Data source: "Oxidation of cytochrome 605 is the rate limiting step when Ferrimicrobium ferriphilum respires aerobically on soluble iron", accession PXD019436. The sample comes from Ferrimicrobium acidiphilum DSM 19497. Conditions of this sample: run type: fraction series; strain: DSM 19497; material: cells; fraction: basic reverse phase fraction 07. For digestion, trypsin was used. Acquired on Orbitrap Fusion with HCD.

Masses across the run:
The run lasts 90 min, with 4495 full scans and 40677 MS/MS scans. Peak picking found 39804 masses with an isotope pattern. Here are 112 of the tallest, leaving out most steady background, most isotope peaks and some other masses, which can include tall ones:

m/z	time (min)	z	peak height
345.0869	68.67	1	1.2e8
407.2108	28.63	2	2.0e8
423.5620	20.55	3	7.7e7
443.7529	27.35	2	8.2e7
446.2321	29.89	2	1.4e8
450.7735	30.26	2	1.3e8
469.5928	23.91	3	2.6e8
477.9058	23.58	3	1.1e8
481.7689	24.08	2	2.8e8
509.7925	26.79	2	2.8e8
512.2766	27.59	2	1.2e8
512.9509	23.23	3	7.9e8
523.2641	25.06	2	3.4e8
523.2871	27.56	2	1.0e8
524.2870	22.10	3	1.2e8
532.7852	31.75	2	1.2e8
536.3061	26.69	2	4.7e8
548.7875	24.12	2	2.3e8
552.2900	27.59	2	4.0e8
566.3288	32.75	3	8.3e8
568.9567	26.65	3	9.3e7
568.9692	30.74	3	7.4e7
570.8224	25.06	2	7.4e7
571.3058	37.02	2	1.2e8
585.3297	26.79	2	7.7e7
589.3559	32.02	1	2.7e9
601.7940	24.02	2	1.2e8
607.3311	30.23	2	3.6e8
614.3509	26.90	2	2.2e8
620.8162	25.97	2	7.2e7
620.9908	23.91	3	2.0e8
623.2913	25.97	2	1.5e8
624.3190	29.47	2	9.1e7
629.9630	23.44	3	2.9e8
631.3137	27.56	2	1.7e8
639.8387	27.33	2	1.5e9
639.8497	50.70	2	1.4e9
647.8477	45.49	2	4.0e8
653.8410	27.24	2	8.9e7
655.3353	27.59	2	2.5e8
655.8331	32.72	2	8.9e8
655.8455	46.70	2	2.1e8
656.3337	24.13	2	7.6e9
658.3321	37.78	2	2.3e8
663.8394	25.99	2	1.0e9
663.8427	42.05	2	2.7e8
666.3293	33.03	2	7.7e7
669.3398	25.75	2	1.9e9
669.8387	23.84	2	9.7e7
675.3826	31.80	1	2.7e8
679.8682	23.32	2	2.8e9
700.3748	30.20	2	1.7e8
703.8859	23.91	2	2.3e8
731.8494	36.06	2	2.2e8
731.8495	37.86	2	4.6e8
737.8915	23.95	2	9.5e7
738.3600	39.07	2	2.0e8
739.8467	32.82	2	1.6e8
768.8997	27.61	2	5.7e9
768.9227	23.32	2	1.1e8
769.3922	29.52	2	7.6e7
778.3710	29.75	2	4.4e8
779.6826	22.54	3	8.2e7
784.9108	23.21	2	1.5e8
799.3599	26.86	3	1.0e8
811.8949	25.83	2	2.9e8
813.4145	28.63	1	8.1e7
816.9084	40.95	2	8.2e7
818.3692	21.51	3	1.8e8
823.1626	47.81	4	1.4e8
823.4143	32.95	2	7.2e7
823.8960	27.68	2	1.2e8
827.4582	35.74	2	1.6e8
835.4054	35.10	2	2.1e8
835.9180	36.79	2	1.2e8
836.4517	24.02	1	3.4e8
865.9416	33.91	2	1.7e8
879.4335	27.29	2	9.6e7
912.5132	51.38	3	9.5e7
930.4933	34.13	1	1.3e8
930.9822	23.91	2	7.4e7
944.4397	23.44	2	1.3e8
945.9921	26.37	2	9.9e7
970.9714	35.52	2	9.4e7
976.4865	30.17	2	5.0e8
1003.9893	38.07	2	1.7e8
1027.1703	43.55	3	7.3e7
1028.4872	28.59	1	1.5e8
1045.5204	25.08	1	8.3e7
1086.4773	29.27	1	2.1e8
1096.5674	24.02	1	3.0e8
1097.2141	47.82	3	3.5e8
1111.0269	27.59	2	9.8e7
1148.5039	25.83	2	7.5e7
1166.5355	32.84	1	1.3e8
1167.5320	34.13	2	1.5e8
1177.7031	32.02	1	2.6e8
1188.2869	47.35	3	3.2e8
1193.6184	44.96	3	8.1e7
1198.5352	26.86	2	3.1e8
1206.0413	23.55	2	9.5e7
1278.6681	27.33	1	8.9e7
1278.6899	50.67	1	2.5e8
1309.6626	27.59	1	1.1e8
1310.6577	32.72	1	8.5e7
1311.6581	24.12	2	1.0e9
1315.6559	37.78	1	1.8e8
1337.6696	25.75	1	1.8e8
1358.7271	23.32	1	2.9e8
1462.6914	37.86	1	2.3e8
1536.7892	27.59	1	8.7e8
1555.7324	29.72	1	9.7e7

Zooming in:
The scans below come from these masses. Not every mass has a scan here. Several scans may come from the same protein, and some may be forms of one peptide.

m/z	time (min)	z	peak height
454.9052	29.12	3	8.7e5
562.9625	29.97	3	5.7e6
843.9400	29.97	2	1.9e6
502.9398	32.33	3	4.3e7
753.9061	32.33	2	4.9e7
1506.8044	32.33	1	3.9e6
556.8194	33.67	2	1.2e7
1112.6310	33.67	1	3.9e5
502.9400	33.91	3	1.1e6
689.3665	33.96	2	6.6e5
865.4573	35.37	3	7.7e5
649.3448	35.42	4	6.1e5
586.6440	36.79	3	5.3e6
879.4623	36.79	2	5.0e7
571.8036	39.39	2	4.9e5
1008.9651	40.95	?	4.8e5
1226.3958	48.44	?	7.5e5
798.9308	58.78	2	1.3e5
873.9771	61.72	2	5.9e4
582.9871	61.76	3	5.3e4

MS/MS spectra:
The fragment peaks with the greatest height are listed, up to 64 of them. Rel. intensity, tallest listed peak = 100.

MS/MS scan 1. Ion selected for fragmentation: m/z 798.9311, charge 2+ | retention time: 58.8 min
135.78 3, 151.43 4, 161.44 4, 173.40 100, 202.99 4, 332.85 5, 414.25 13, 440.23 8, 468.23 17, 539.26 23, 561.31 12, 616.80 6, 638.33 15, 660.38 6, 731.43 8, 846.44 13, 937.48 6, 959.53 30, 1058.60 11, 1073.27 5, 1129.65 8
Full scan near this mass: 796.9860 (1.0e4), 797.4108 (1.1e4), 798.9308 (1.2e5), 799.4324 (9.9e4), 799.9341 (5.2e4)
Identified fragments: y4 = 414.25, a4 = 440.23, b4 = 468.23, b5 = 539.26, y5 = 561.31, b6 = 638.33, y6 = 660.38, y7 = 731.43, y8 = 846.44, b9 = 937.48, y9 = 959.53, y10 = 1058.60, y11 = 1129.65
Proposed peptide: (pyro)-QLGWAVLDAVFPAAR
Certainty: confident
Not ruled out: -
From: Mycothiol S-conjugate amidase (mca3, A0A0D8FVT1)

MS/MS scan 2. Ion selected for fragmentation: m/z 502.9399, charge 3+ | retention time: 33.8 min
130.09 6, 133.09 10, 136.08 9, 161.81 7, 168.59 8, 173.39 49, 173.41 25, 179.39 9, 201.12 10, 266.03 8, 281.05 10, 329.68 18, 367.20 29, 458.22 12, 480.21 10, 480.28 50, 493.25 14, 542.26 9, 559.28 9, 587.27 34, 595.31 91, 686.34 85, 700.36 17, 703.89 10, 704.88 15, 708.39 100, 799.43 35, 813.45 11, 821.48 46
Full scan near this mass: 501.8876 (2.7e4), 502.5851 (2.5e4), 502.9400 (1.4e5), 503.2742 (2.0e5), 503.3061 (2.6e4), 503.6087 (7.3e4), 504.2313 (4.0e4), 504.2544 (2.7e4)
Identified fragments: y1-NH3 = 130.09, imm(Y) = 136.08, y3 = 367.20, b4 = 458.22, y4 = 480.28, b5 = 587.27, y5 = 595.31, b6 = 686.34, y6 = 708.39, b7 = 799.43, y7 = 821.48
Proposed peptide: VDKDEVLLDIGYK
Certainty: confident
Not ruled out: -
From: 30S ribosomal protein S1 (rpsA, A0A0D8FSJ1)

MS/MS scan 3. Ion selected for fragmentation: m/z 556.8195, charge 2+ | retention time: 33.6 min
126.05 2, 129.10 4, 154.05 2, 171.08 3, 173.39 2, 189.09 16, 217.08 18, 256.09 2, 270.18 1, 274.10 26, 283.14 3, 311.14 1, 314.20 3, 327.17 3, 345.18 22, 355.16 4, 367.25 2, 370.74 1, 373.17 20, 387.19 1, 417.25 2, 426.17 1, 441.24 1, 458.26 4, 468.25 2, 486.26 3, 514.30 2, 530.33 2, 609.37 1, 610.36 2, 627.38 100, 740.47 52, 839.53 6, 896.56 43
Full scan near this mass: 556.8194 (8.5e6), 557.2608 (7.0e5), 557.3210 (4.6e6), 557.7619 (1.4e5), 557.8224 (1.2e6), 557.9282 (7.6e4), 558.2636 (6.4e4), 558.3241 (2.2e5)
Identified fragments: a2 = 189.09, b2 = 217.08, b3-H2O = 256.09, GVI internal = 270.18, b3 = 274.10, y5^2+ = 314.20, a4 = 345.18, b4-H2O = 355.16, PLR internal = 367.25, y6^2+ = 370.74, b4 = 373.17, y3 = 417.25, a5 = 458.26, b5-H2O = 468.25, b5 = 486.26, y4 = 530.33, y5-H2O = 609.37, y5-NH3 = 610.36, y5 = 627.38, y6 = 740.47, y7 = 839.53, y8 = 896.56
Proposed peptide: SEGVIPLREL
Certainty: confident
Not ruled out: -
From: 30S ribosomal protein S1 (rpsA, A0A0D8FSJ1)

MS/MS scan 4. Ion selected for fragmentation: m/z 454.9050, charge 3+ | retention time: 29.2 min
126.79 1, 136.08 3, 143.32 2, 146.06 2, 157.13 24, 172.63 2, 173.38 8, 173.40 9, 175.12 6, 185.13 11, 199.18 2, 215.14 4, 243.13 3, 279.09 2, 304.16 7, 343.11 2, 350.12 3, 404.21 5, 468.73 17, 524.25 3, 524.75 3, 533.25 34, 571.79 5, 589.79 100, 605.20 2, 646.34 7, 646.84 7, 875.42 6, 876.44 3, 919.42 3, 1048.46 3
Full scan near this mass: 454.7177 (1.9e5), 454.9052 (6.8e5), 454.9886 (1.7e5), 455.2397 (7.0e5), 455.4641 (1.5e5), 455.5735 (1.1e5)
Identified fragments: a2 = 157.13, y1 = 175.12, b2 = 185.13, LE-CO internal = 215.14, LE internal = 243.13, y2 = 304.16, y6^2+ = 404.21, y7^2+ = 468.73, y8-H2O^2+ = 524.25, y8-H2O^2+ iso1 = 524.75, y8^2+ = 533.25, y9^2+ = 589.79, y10^2+ = 646.34, y10^2+ iso1 = 646.84, y7-NH3 = 919.42, y8-NH3 = 1048.46
Proposed peptide: ALLEEAFRQ(deam)ER
Certainty: probable
Not ruled out: -
From: Putative glutamine amidotransferasec (FEAC_25160, A0A0D8FS27)

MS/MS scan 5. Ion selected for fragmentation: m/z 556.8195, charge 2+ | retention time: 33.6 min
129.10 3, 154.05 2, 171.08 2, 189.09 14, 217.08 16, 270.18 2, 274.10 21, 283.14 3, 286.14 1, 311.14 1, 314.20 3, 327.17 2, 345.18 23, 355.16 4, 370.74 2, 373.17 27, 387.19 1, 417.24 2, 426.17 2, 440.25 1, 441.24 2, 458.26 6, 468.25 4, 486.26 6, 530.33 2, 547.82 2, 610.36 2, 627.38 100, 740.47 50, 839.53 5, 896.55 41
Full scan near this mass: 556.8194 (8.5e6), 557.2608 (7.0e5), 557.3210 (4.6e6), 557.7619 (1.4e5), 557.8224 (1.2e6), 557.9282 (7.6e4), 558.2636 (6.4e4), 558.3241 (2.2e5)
The same precursor as scan 3 and at about the same time. The peaks in common include scan 3's y3, y4, y5, y5^2+, y6, y6^2+, y7 and y8.
Identified fragments: a2 = 189.09, b2 = 217.08, GVI internal = 270.18, b3 = 274.10, EGV internal = 286.14, y5^2+ = 314.20, a4 = 345.18, b4-H2O = 355.16, y6^2+ = 370.74, b4 = 373.17, y3 = 417.24, a5 = 458.26, b5-H2O = 468.25, b5 = 486.26, y4 = 530.33, precursor-H2O^2+ = 547.82, y5-NH3 = 610.36, y5 = 627.38, y6 = 740.47, y7 = 839.53, y8 = 896.55
Proposed peptide: SEGVIPLREL
Certainty: confident
Not ruled out: -
From: 30S ribosomal protein S1 (rpsA, A0A0D8FSJ1)

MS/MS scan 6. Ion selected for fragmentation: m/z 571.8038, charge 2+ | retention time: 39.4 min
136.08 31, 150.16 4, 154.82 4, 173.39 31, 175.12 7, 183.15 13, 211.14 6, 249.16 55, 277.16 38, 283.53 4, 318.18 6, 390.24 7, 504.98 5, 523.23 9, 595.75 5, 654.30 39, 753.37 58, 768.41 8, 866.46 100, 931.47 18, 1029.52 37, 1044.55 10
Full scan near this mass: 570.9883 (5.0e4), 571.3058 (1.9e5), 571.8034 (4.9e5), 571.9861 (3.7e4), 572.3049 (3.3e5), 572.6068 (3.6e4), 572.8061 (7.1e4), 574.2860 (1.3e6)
Identified fragments: -
Proposed peptide: no reliable match

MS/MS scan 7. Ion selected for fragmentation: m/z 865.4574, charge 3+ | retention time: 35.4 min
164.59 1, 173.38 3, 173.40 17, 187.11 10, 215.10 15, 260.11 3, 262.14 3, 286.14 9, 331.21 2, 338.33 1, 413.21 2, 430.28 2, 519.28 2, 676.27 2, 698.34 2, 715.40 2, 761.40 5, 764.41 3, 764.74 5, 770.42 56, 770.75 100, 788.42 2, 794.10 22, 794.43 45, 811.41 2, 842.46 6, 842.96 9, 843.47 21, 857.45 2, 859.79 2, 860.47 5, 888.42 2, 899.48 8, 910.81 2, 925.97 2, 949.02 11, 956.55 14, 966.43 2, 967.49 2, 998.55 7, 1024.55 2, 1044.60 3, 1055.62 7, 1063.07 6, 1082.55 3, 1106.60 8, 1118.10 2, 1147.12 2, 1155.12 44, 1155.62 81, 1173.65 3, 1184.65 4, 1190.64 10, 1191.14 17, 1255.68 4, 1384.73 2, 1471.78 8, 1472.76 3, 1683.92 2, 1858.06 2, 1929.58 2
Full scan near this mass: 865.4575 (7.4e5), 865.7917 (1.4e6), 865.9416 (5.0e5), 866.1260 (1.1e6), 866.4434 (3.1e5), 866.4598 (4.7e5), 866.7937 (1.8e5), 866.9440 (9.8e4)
Identified fragments: a2 = 187.11, b2 = 215.10, y2 = 262.14, b3 = 286.14, PSEV internal = 413.21, y4 = 519.28, b7 = 698.34, y6 = 761.40, y21^3+ = 770.42, y21^3+ iso1 = 770.75, y22^3+ = 794.10, y22^3+ iso1 = 794.43, b16^2+ = 811.41, y15^2+ = 842.46, y15^2+ iso1 = 842.96, precursor-NH3^3+ = 859.79, y7 = 860.47, y16^2+ = 899.48, y17^2+ = 949.02, y18^2+ = 998.55, y9 = 1044.60, y19^2+ = 1063.07, y20^2+ = 1106.60, y21^2+ = 1155.12, y10-H2O = 1155.62, y10 = 1173.65, y22^2+ = 1190.64, y22^2+ iso1 = 1191.14, y15 = 1683.92
Proposed peptide: DVAPSEVVNPGDKIEALVLQ(deam)KEDK
Certainty: probable
Not ruled out: -
From: 30S ribosomal protein S1 (rpsA, A0A0D8FSJ1)

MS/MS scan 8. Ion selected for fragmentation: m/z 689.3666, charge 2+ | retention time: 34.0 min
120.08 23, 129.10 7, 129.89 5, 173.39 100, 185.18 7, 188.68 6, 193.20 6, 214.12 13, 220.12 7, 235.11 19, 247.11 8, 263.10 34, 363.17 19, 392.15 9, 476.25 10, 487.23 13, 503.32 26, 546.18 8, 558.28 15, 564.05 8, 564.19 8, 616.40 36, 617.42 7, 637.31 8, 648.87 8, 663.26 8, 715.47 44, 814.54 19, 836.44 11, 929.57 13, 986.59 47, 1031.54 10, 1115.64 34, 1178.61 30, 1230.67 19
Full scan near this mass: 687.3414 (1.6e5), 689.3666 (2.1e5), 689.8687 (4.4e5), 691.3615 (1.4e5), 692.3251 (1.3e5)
Identified fragments: imm(F) = 120.08, y1-H2O = 129.10, a2 = 235.11, b2 = 263.10, b3 = 392.15, y5 = 503.32, b5-H2O = 546.18, b5 = 564.19, y6 = 616.40, b6 = 663.26, y7 = 715.47, y8 = 814.54, y9 = 929.57, y10 = 986.59, y11 = 1115.64, y12 = 1230.67
Proposed peptide: FDEGDVVIGTVVK
Certainty: confident
Not ruled out: -
From: 30S ribosomal protein S1 (rpsA, A0A0D8FSJ1)

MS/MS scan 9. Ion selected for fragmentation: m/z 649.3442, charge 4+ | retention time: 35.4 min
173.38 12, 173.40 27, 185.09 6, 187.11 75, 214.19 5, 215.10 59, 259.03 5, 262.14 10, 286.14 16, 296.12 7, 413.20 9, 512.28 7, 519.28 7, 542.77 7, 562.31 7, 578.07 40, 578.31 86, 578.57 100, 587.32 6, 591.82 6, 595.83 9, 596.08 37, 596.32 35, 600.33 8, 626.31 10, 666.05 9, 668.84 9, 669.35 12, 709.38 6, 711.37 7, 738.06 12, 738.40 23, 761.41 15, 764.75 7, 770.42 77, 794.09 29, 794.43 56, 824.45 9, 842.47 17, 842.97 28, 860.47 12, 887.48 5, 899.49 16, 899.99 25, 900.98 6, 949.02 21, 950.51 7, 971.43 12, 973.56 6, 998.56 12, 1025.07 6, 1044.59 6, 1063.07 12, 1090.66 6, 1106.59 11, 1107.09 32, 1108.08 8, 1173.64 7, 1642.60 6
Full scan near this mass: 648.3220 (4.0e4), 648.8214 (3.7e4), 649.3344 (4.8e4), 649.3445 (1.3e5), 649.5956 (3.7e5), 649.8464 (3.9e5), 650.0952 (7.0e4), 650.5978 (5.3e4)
Same neutral mass as scan 7, in a different charge state and at about the same time. The peaks in common include that scan's y15^2+, y16^2+, y17^2+, y18^2+, y19^2+, y20^2+, y21^3+ and y22^3+.
Identified fragments: PS internal = 185.09, a2 = 187.11, b2 = 215.10, y2 = 262.14, b3 = 286.14, PSEV internal = 413.20, PSEVV internal = 512.28, y4 = 519.28, y21^4+ = 578.07, y10-H2O^2+ = 578.31, y10^2+ = 587.32, y22^4+ = 595.83, PSEVVN internal = 626.31, b14^2+ = 711.37, y20^3+ = 738.06, y20^3+ iso1 = 738.40, y6 = 761.41, y21^3+ = 770.42, y22^3+ = 794.09, y22^3+ iso1 = 794.43, y15^2+ = 842.47, y15^2+ iso1 = 842.97, y7 = 860.47, y16^2+ = 899.49, y16^2+ iso1 = 899.99, y17^2+ = 949.02, y8 = 973.56, y18^2+ = 998.56, y9 = 1044.59, y19^2+ = 1063.07, y20^2+ = 1106.59, y10 = 1173.64
Proposed peptide: DVAPSEVVNPGDKIEALVLQ(deam)KEDK
Certainty: probable
Not ruled out: -
From: 30S ribosomal protein S1 (rpsA, A0A0D8FSJ1)

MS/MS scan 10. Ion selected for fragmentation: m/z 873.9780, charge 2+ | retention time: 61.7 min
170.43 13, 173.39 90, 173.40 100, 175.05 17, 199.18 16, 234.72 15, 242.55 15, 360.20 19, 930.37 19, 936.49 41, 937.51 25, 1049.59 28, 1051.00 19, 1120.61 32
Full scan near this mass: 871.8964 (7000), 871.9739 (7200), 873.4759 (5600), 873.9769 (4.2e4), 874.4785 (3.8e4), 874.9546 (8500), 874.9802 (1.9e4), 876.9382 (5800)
Identified fragments: a2 = 199.18, y8 = 936.49, y9 = 1049.59, y10 = 1120.61
Proposed peptide: LLGDDLALAVLEAFMR
Certainty: possible
Not ruled out: -
From: Ribose-5-phosphate isomerase B (rpiB, A0A0D8FV44), if the peptide is right

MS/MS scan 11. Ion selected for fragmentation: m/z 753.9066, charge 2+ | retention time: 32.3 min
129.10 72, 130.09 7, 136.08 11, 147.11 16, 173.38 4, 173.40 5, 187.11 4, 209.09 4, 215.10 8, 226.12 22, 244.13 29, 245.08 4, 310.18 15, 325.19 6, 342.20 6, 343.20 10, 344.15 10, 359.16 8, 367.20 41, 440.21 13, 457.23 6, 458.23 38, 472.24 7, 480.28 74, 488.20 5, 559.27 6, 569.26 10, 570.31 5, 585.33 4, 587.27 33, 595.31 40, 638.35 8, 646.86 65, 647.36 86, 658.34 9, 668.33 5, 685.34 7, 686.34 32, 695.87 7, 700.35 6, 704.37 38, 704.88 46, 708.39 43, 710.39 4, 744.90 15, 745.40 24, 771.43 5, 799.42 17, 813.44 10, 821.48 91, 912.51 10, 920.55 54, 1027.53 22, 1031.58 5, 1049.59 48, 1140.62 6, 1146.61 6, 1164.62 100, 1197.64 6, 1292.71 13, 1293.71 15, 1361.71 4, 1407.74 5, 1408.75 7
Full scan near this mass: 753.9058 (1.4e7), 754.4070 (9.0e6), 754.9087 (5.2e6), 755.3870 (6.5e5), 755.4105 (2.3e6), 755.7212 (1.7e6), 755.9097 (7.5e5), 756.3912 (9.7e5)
Same neutral mass as scan 2, in a different charge state, but 2 min earlier. Recurring here: that scan's b5, b6, b7, y3, y4, y5, y6 and y7.
Identified fragments: y1-H2O = 129.10, y1-NH3 = 130.09, imm(Y) = 136.08, y1 = 147.11, a2 = 187.11, b2 = 215.10, DK internal = 244.13, DE internal = 245.08, y2 = 310.18, b3-H2O = 325.19, EVL internal = 342.20, b3 = 343.20, DEV internal = 344.15, DKD internal = 359.16, y3 = 367.20, b4-H2O = 440.21, DEVL internal = 457.23, b4 = 458.23, KDEV internal = 472.24, y4 = 480.28, DKDE internal = 488.20, a5 = 559.27, b5-H2O = 569.26, b5 = 587.27, y5 = 595.31, y11-NH3^2+ = 638.35, y11^2+ = 646.86, y11^2+ iso1 = 647.36, a6 = 658.34, b6-H2O = 668.33, b6 = 686.34, y12-NH3^2+ = 695.87, y12^2+ = 704.37, y12^2+ iso1 = 704.88, y6 = 708.39, precursor-H2O^2+ = 744.90, precursor-H2O^2+ iso1 = 745.40, a7 = 771.43, b7 = 799.42, y7 = 821.48, b8 = 912.51, y8 = 920.55, b9 = 1027.53, y9-H2O = 1031.58, y9 = 1049.59, b10 = 1140.62, y10-H2O = 1146.61, y10 = 1164.62, b11 = 1197.64, y11 = 1292.71, y11 iso1 = 1293.71, y12 = 1407.74, y12 iso1 = 1408.75
Proposed peptide: VDKDEVLLDIGYK
Certainty: confident
Not ruled out: -
From: 30S ribosomal protein S1 (rpsA, A0A0D8FSJ1)

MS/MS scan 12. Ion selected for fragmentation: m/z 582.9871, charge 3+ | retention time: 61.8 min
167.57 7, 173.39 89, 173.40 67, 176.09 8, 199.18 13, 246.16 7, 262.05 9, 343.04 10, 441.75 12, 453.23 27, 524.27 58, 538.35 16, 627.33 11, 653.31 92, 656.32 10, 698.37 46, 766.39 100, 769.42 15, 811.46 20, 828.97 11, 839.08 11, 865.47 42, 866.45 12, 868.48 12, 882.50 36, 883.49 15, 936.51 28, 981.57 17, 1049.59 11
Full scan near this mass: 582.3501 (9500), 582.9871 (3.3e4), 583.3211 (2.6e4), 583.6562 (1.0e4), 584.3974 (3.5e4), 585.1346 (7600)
Identified fragments: a2 = 199.18, y3 = 453.23, y4 = 524.27, b6 = 627.33, y5 = 653.31, b7 = 698.37, y6 = 766.39, b8 = 811.46, y7 = 865.47, b9 = 882.50, y8 = 936.51, b10 = 981.57, y9 = 1049.59
Proposed peptide: LLGDDLALAVLEAFMR
Certainty: confident
Not ruled out: -
From: Ribose-5-phosphate isomerase B (rpiB, A0A0D8FV44)

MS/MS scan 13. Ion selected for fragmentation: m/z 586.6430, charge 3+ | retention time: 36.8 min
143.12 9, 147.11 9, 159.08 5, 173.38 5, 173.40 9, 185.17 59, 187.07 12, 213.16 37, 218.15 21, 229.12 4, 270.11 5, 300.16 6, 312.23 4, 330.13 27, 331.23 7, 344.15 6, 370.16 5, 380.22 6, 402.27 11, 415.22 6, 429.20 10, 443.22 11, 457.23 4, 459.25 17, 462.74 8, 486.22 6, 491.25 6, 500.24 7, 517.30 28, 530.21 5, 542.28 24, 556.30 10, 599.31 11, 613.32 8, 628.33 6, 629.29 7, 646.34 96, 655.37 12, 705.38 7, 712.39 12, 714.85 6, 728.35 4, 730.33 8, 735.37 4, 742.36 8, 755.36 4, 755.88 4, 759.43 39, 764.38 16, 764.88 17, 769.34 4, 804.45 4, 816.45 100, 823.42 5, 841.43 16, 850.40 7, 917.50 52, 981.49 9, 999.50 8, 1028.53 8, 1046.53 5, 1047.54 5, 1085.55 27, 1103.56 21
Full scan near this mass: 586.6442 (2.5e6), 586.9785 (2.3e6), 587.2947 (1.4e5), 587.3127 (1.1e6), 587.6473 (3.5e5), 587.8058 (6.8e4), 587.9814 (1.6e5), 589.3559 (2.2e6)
Identified fragments: y1 = 147.11, TG internal = 159.08, a2 = 185.17, GE internal = 187.07, b2 = 213.16, y2 = 218.15, DL internal = 229.12, LGE internal = 300.16, b3 = 312.23, VDD internal = 330.13, y3 = 331.23, DDL internal = 344.15, y7^2+ = 380.22, y4 = 402.27, VVDD internal = 429.20, VDDL internal = 443.22, y9^2+ = 459.25, y5 = 517.30, b5 = 542.28, y6-H2O = 628.33, y6 = 646.34, b6 = 655.37, b7 = 712.39, y14-H2O^2+ = 714.85, y7 = 759.43, y15-H2O^2+ = 764.38, y15-H2O^2+ iso1 = 764.88, y8 = 816.45, b8-H2O = 823.42, b8 = 841.43, y9 = 917.50, b10-H2O = 981.49, b10 = 999.50, y10-H2O = 1028.53, y10 = 1046.53, y10 iso1 = 1047.54, y11-H2O = 1085.55, y11 = 1103.56
Proposed peptide: IVVDDLGETGLEDAIAK
Certainty: confident
Not ruled out: -
From: 30S ribosomal protein S1 (rpsA, A0A0D8FSJ1)

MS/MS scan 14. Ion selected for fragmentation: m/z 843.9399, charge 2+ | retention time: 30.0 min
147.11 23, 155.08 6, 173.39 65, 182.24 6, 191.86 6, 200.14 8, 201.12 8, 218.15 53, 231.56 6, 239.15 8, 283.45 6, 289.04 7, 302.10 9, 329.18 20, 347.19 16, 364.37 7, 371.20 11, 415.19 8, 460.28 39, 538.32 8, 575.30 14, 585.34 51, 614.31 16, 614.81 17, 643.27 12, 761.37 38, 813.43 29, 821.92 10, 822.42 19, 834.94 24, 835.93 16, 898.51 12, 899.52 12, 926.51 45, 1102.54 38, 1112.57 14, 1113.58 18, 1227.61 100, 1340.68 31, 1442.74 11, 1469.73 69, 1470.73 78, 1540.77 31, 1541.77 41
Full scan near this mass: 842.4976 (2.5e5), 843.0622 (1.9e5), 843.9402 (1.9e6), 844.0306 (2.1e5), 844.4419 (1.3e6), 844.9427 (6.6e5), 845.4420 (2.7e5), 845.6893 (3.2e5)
Identified fragments: y1 = 147.11, y2-H2O = 200.14, y2-NH3 = 201.12, y2 = 218.15, b2-NH3 = 239.15, y3-H2O = 329.18, y3 = 347.19, b3 = 371.20, y4 = 460.28, y5 = 575.30, b5 = 585.34, b11^2+ = 614.31, b11^2+ iso1 = 614.81, PMIGQ(deam)D internal = 643.27, y7 = 761.37, b7 = 813.43, precursor-H2O^2+ = 834.94, a8 = 898.51, a8 iso1 = 899.52, b8 = 926.51, y10 = 1102.54, b10 = 1112.57, b10 iso1 = 1113.58, b11 = 1227.61, b12 = 1340.68, b13 = 1469.73, b13 iso1 = 1470.73, b14 = 1540.77, b14 iso1 = 1541.77
Proposed peptide: VRDLTPMIGQ(deam)DIEAK
Certainty: confident
Not ruled out: -
From: 30S ribosomal protein S1 (rpsA, A0A0D8FSJ1)

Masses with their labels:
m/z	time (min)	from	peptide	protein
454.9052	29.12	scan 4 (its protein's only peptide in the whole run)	ALLEEAFRQ(deam)ER	Putative glutamine amidotransferasec (A0A0D8FS27) (rests on one peptide)
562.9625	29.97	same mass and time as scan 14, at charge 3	VRDLTPMIGQ(deam)DIEAK	rpsA
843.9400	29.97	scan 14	VRDLTPMIGQ(deam)DIEAK	rpsA
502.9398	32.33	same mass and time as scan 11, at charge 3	VDKDEVLLDIGYK	rpsA
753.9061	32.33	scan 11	VDKDEVLLDIGYK	rpsA
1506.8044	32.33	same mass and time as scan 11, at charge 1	VDKDEVLLDIGYK	rpsA
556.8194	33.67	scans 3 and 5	SEGVIPLREL	rpsA
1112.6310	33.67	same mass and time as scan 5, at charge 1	SEGVIPLREL	rpsA
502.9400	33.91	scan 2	VDKDEVLLDIGYK	rpsA
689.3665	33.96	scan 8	FDEGDVVIGTVVK	rpsA
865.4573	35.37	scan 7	DVAPSEVVNPGDKIEALVLQ(deam)KEDK	rpsA
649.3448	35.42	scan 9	DVAPSEVVNPGDKIEALVLQ(deam)KEDK	rpsA
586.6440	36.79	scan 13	IVVDDLGETGLEDAIAK	rpsA
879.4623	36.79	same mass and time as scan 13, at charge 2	IVVDDLGETGLEDAIAK	rpsA
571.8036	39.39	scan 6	no label	-
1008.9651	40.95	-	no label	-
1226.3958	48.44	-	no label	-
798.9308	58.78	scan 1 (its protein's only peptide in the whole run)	(pyro)-QLGWAVLDAVFPAAR	mca3 (rests on one peptide)
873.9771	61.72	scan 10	LLGDDLALAVLEAFMR (uncertain)	rpiB, if the peptide is right
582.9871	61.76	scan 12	LLGDDLALAVLEAFMR	rpiB

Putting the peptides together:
- Scans 2, 3, 5, 7, 8, 9, 11, 13 and 14: 6 peptides of 30S ribosomal protein S1 (rpsA, A0A0D8FSJ1). These scans cover residues 19-35, 40-75, 80-103 and 165-179 of its 414 residues.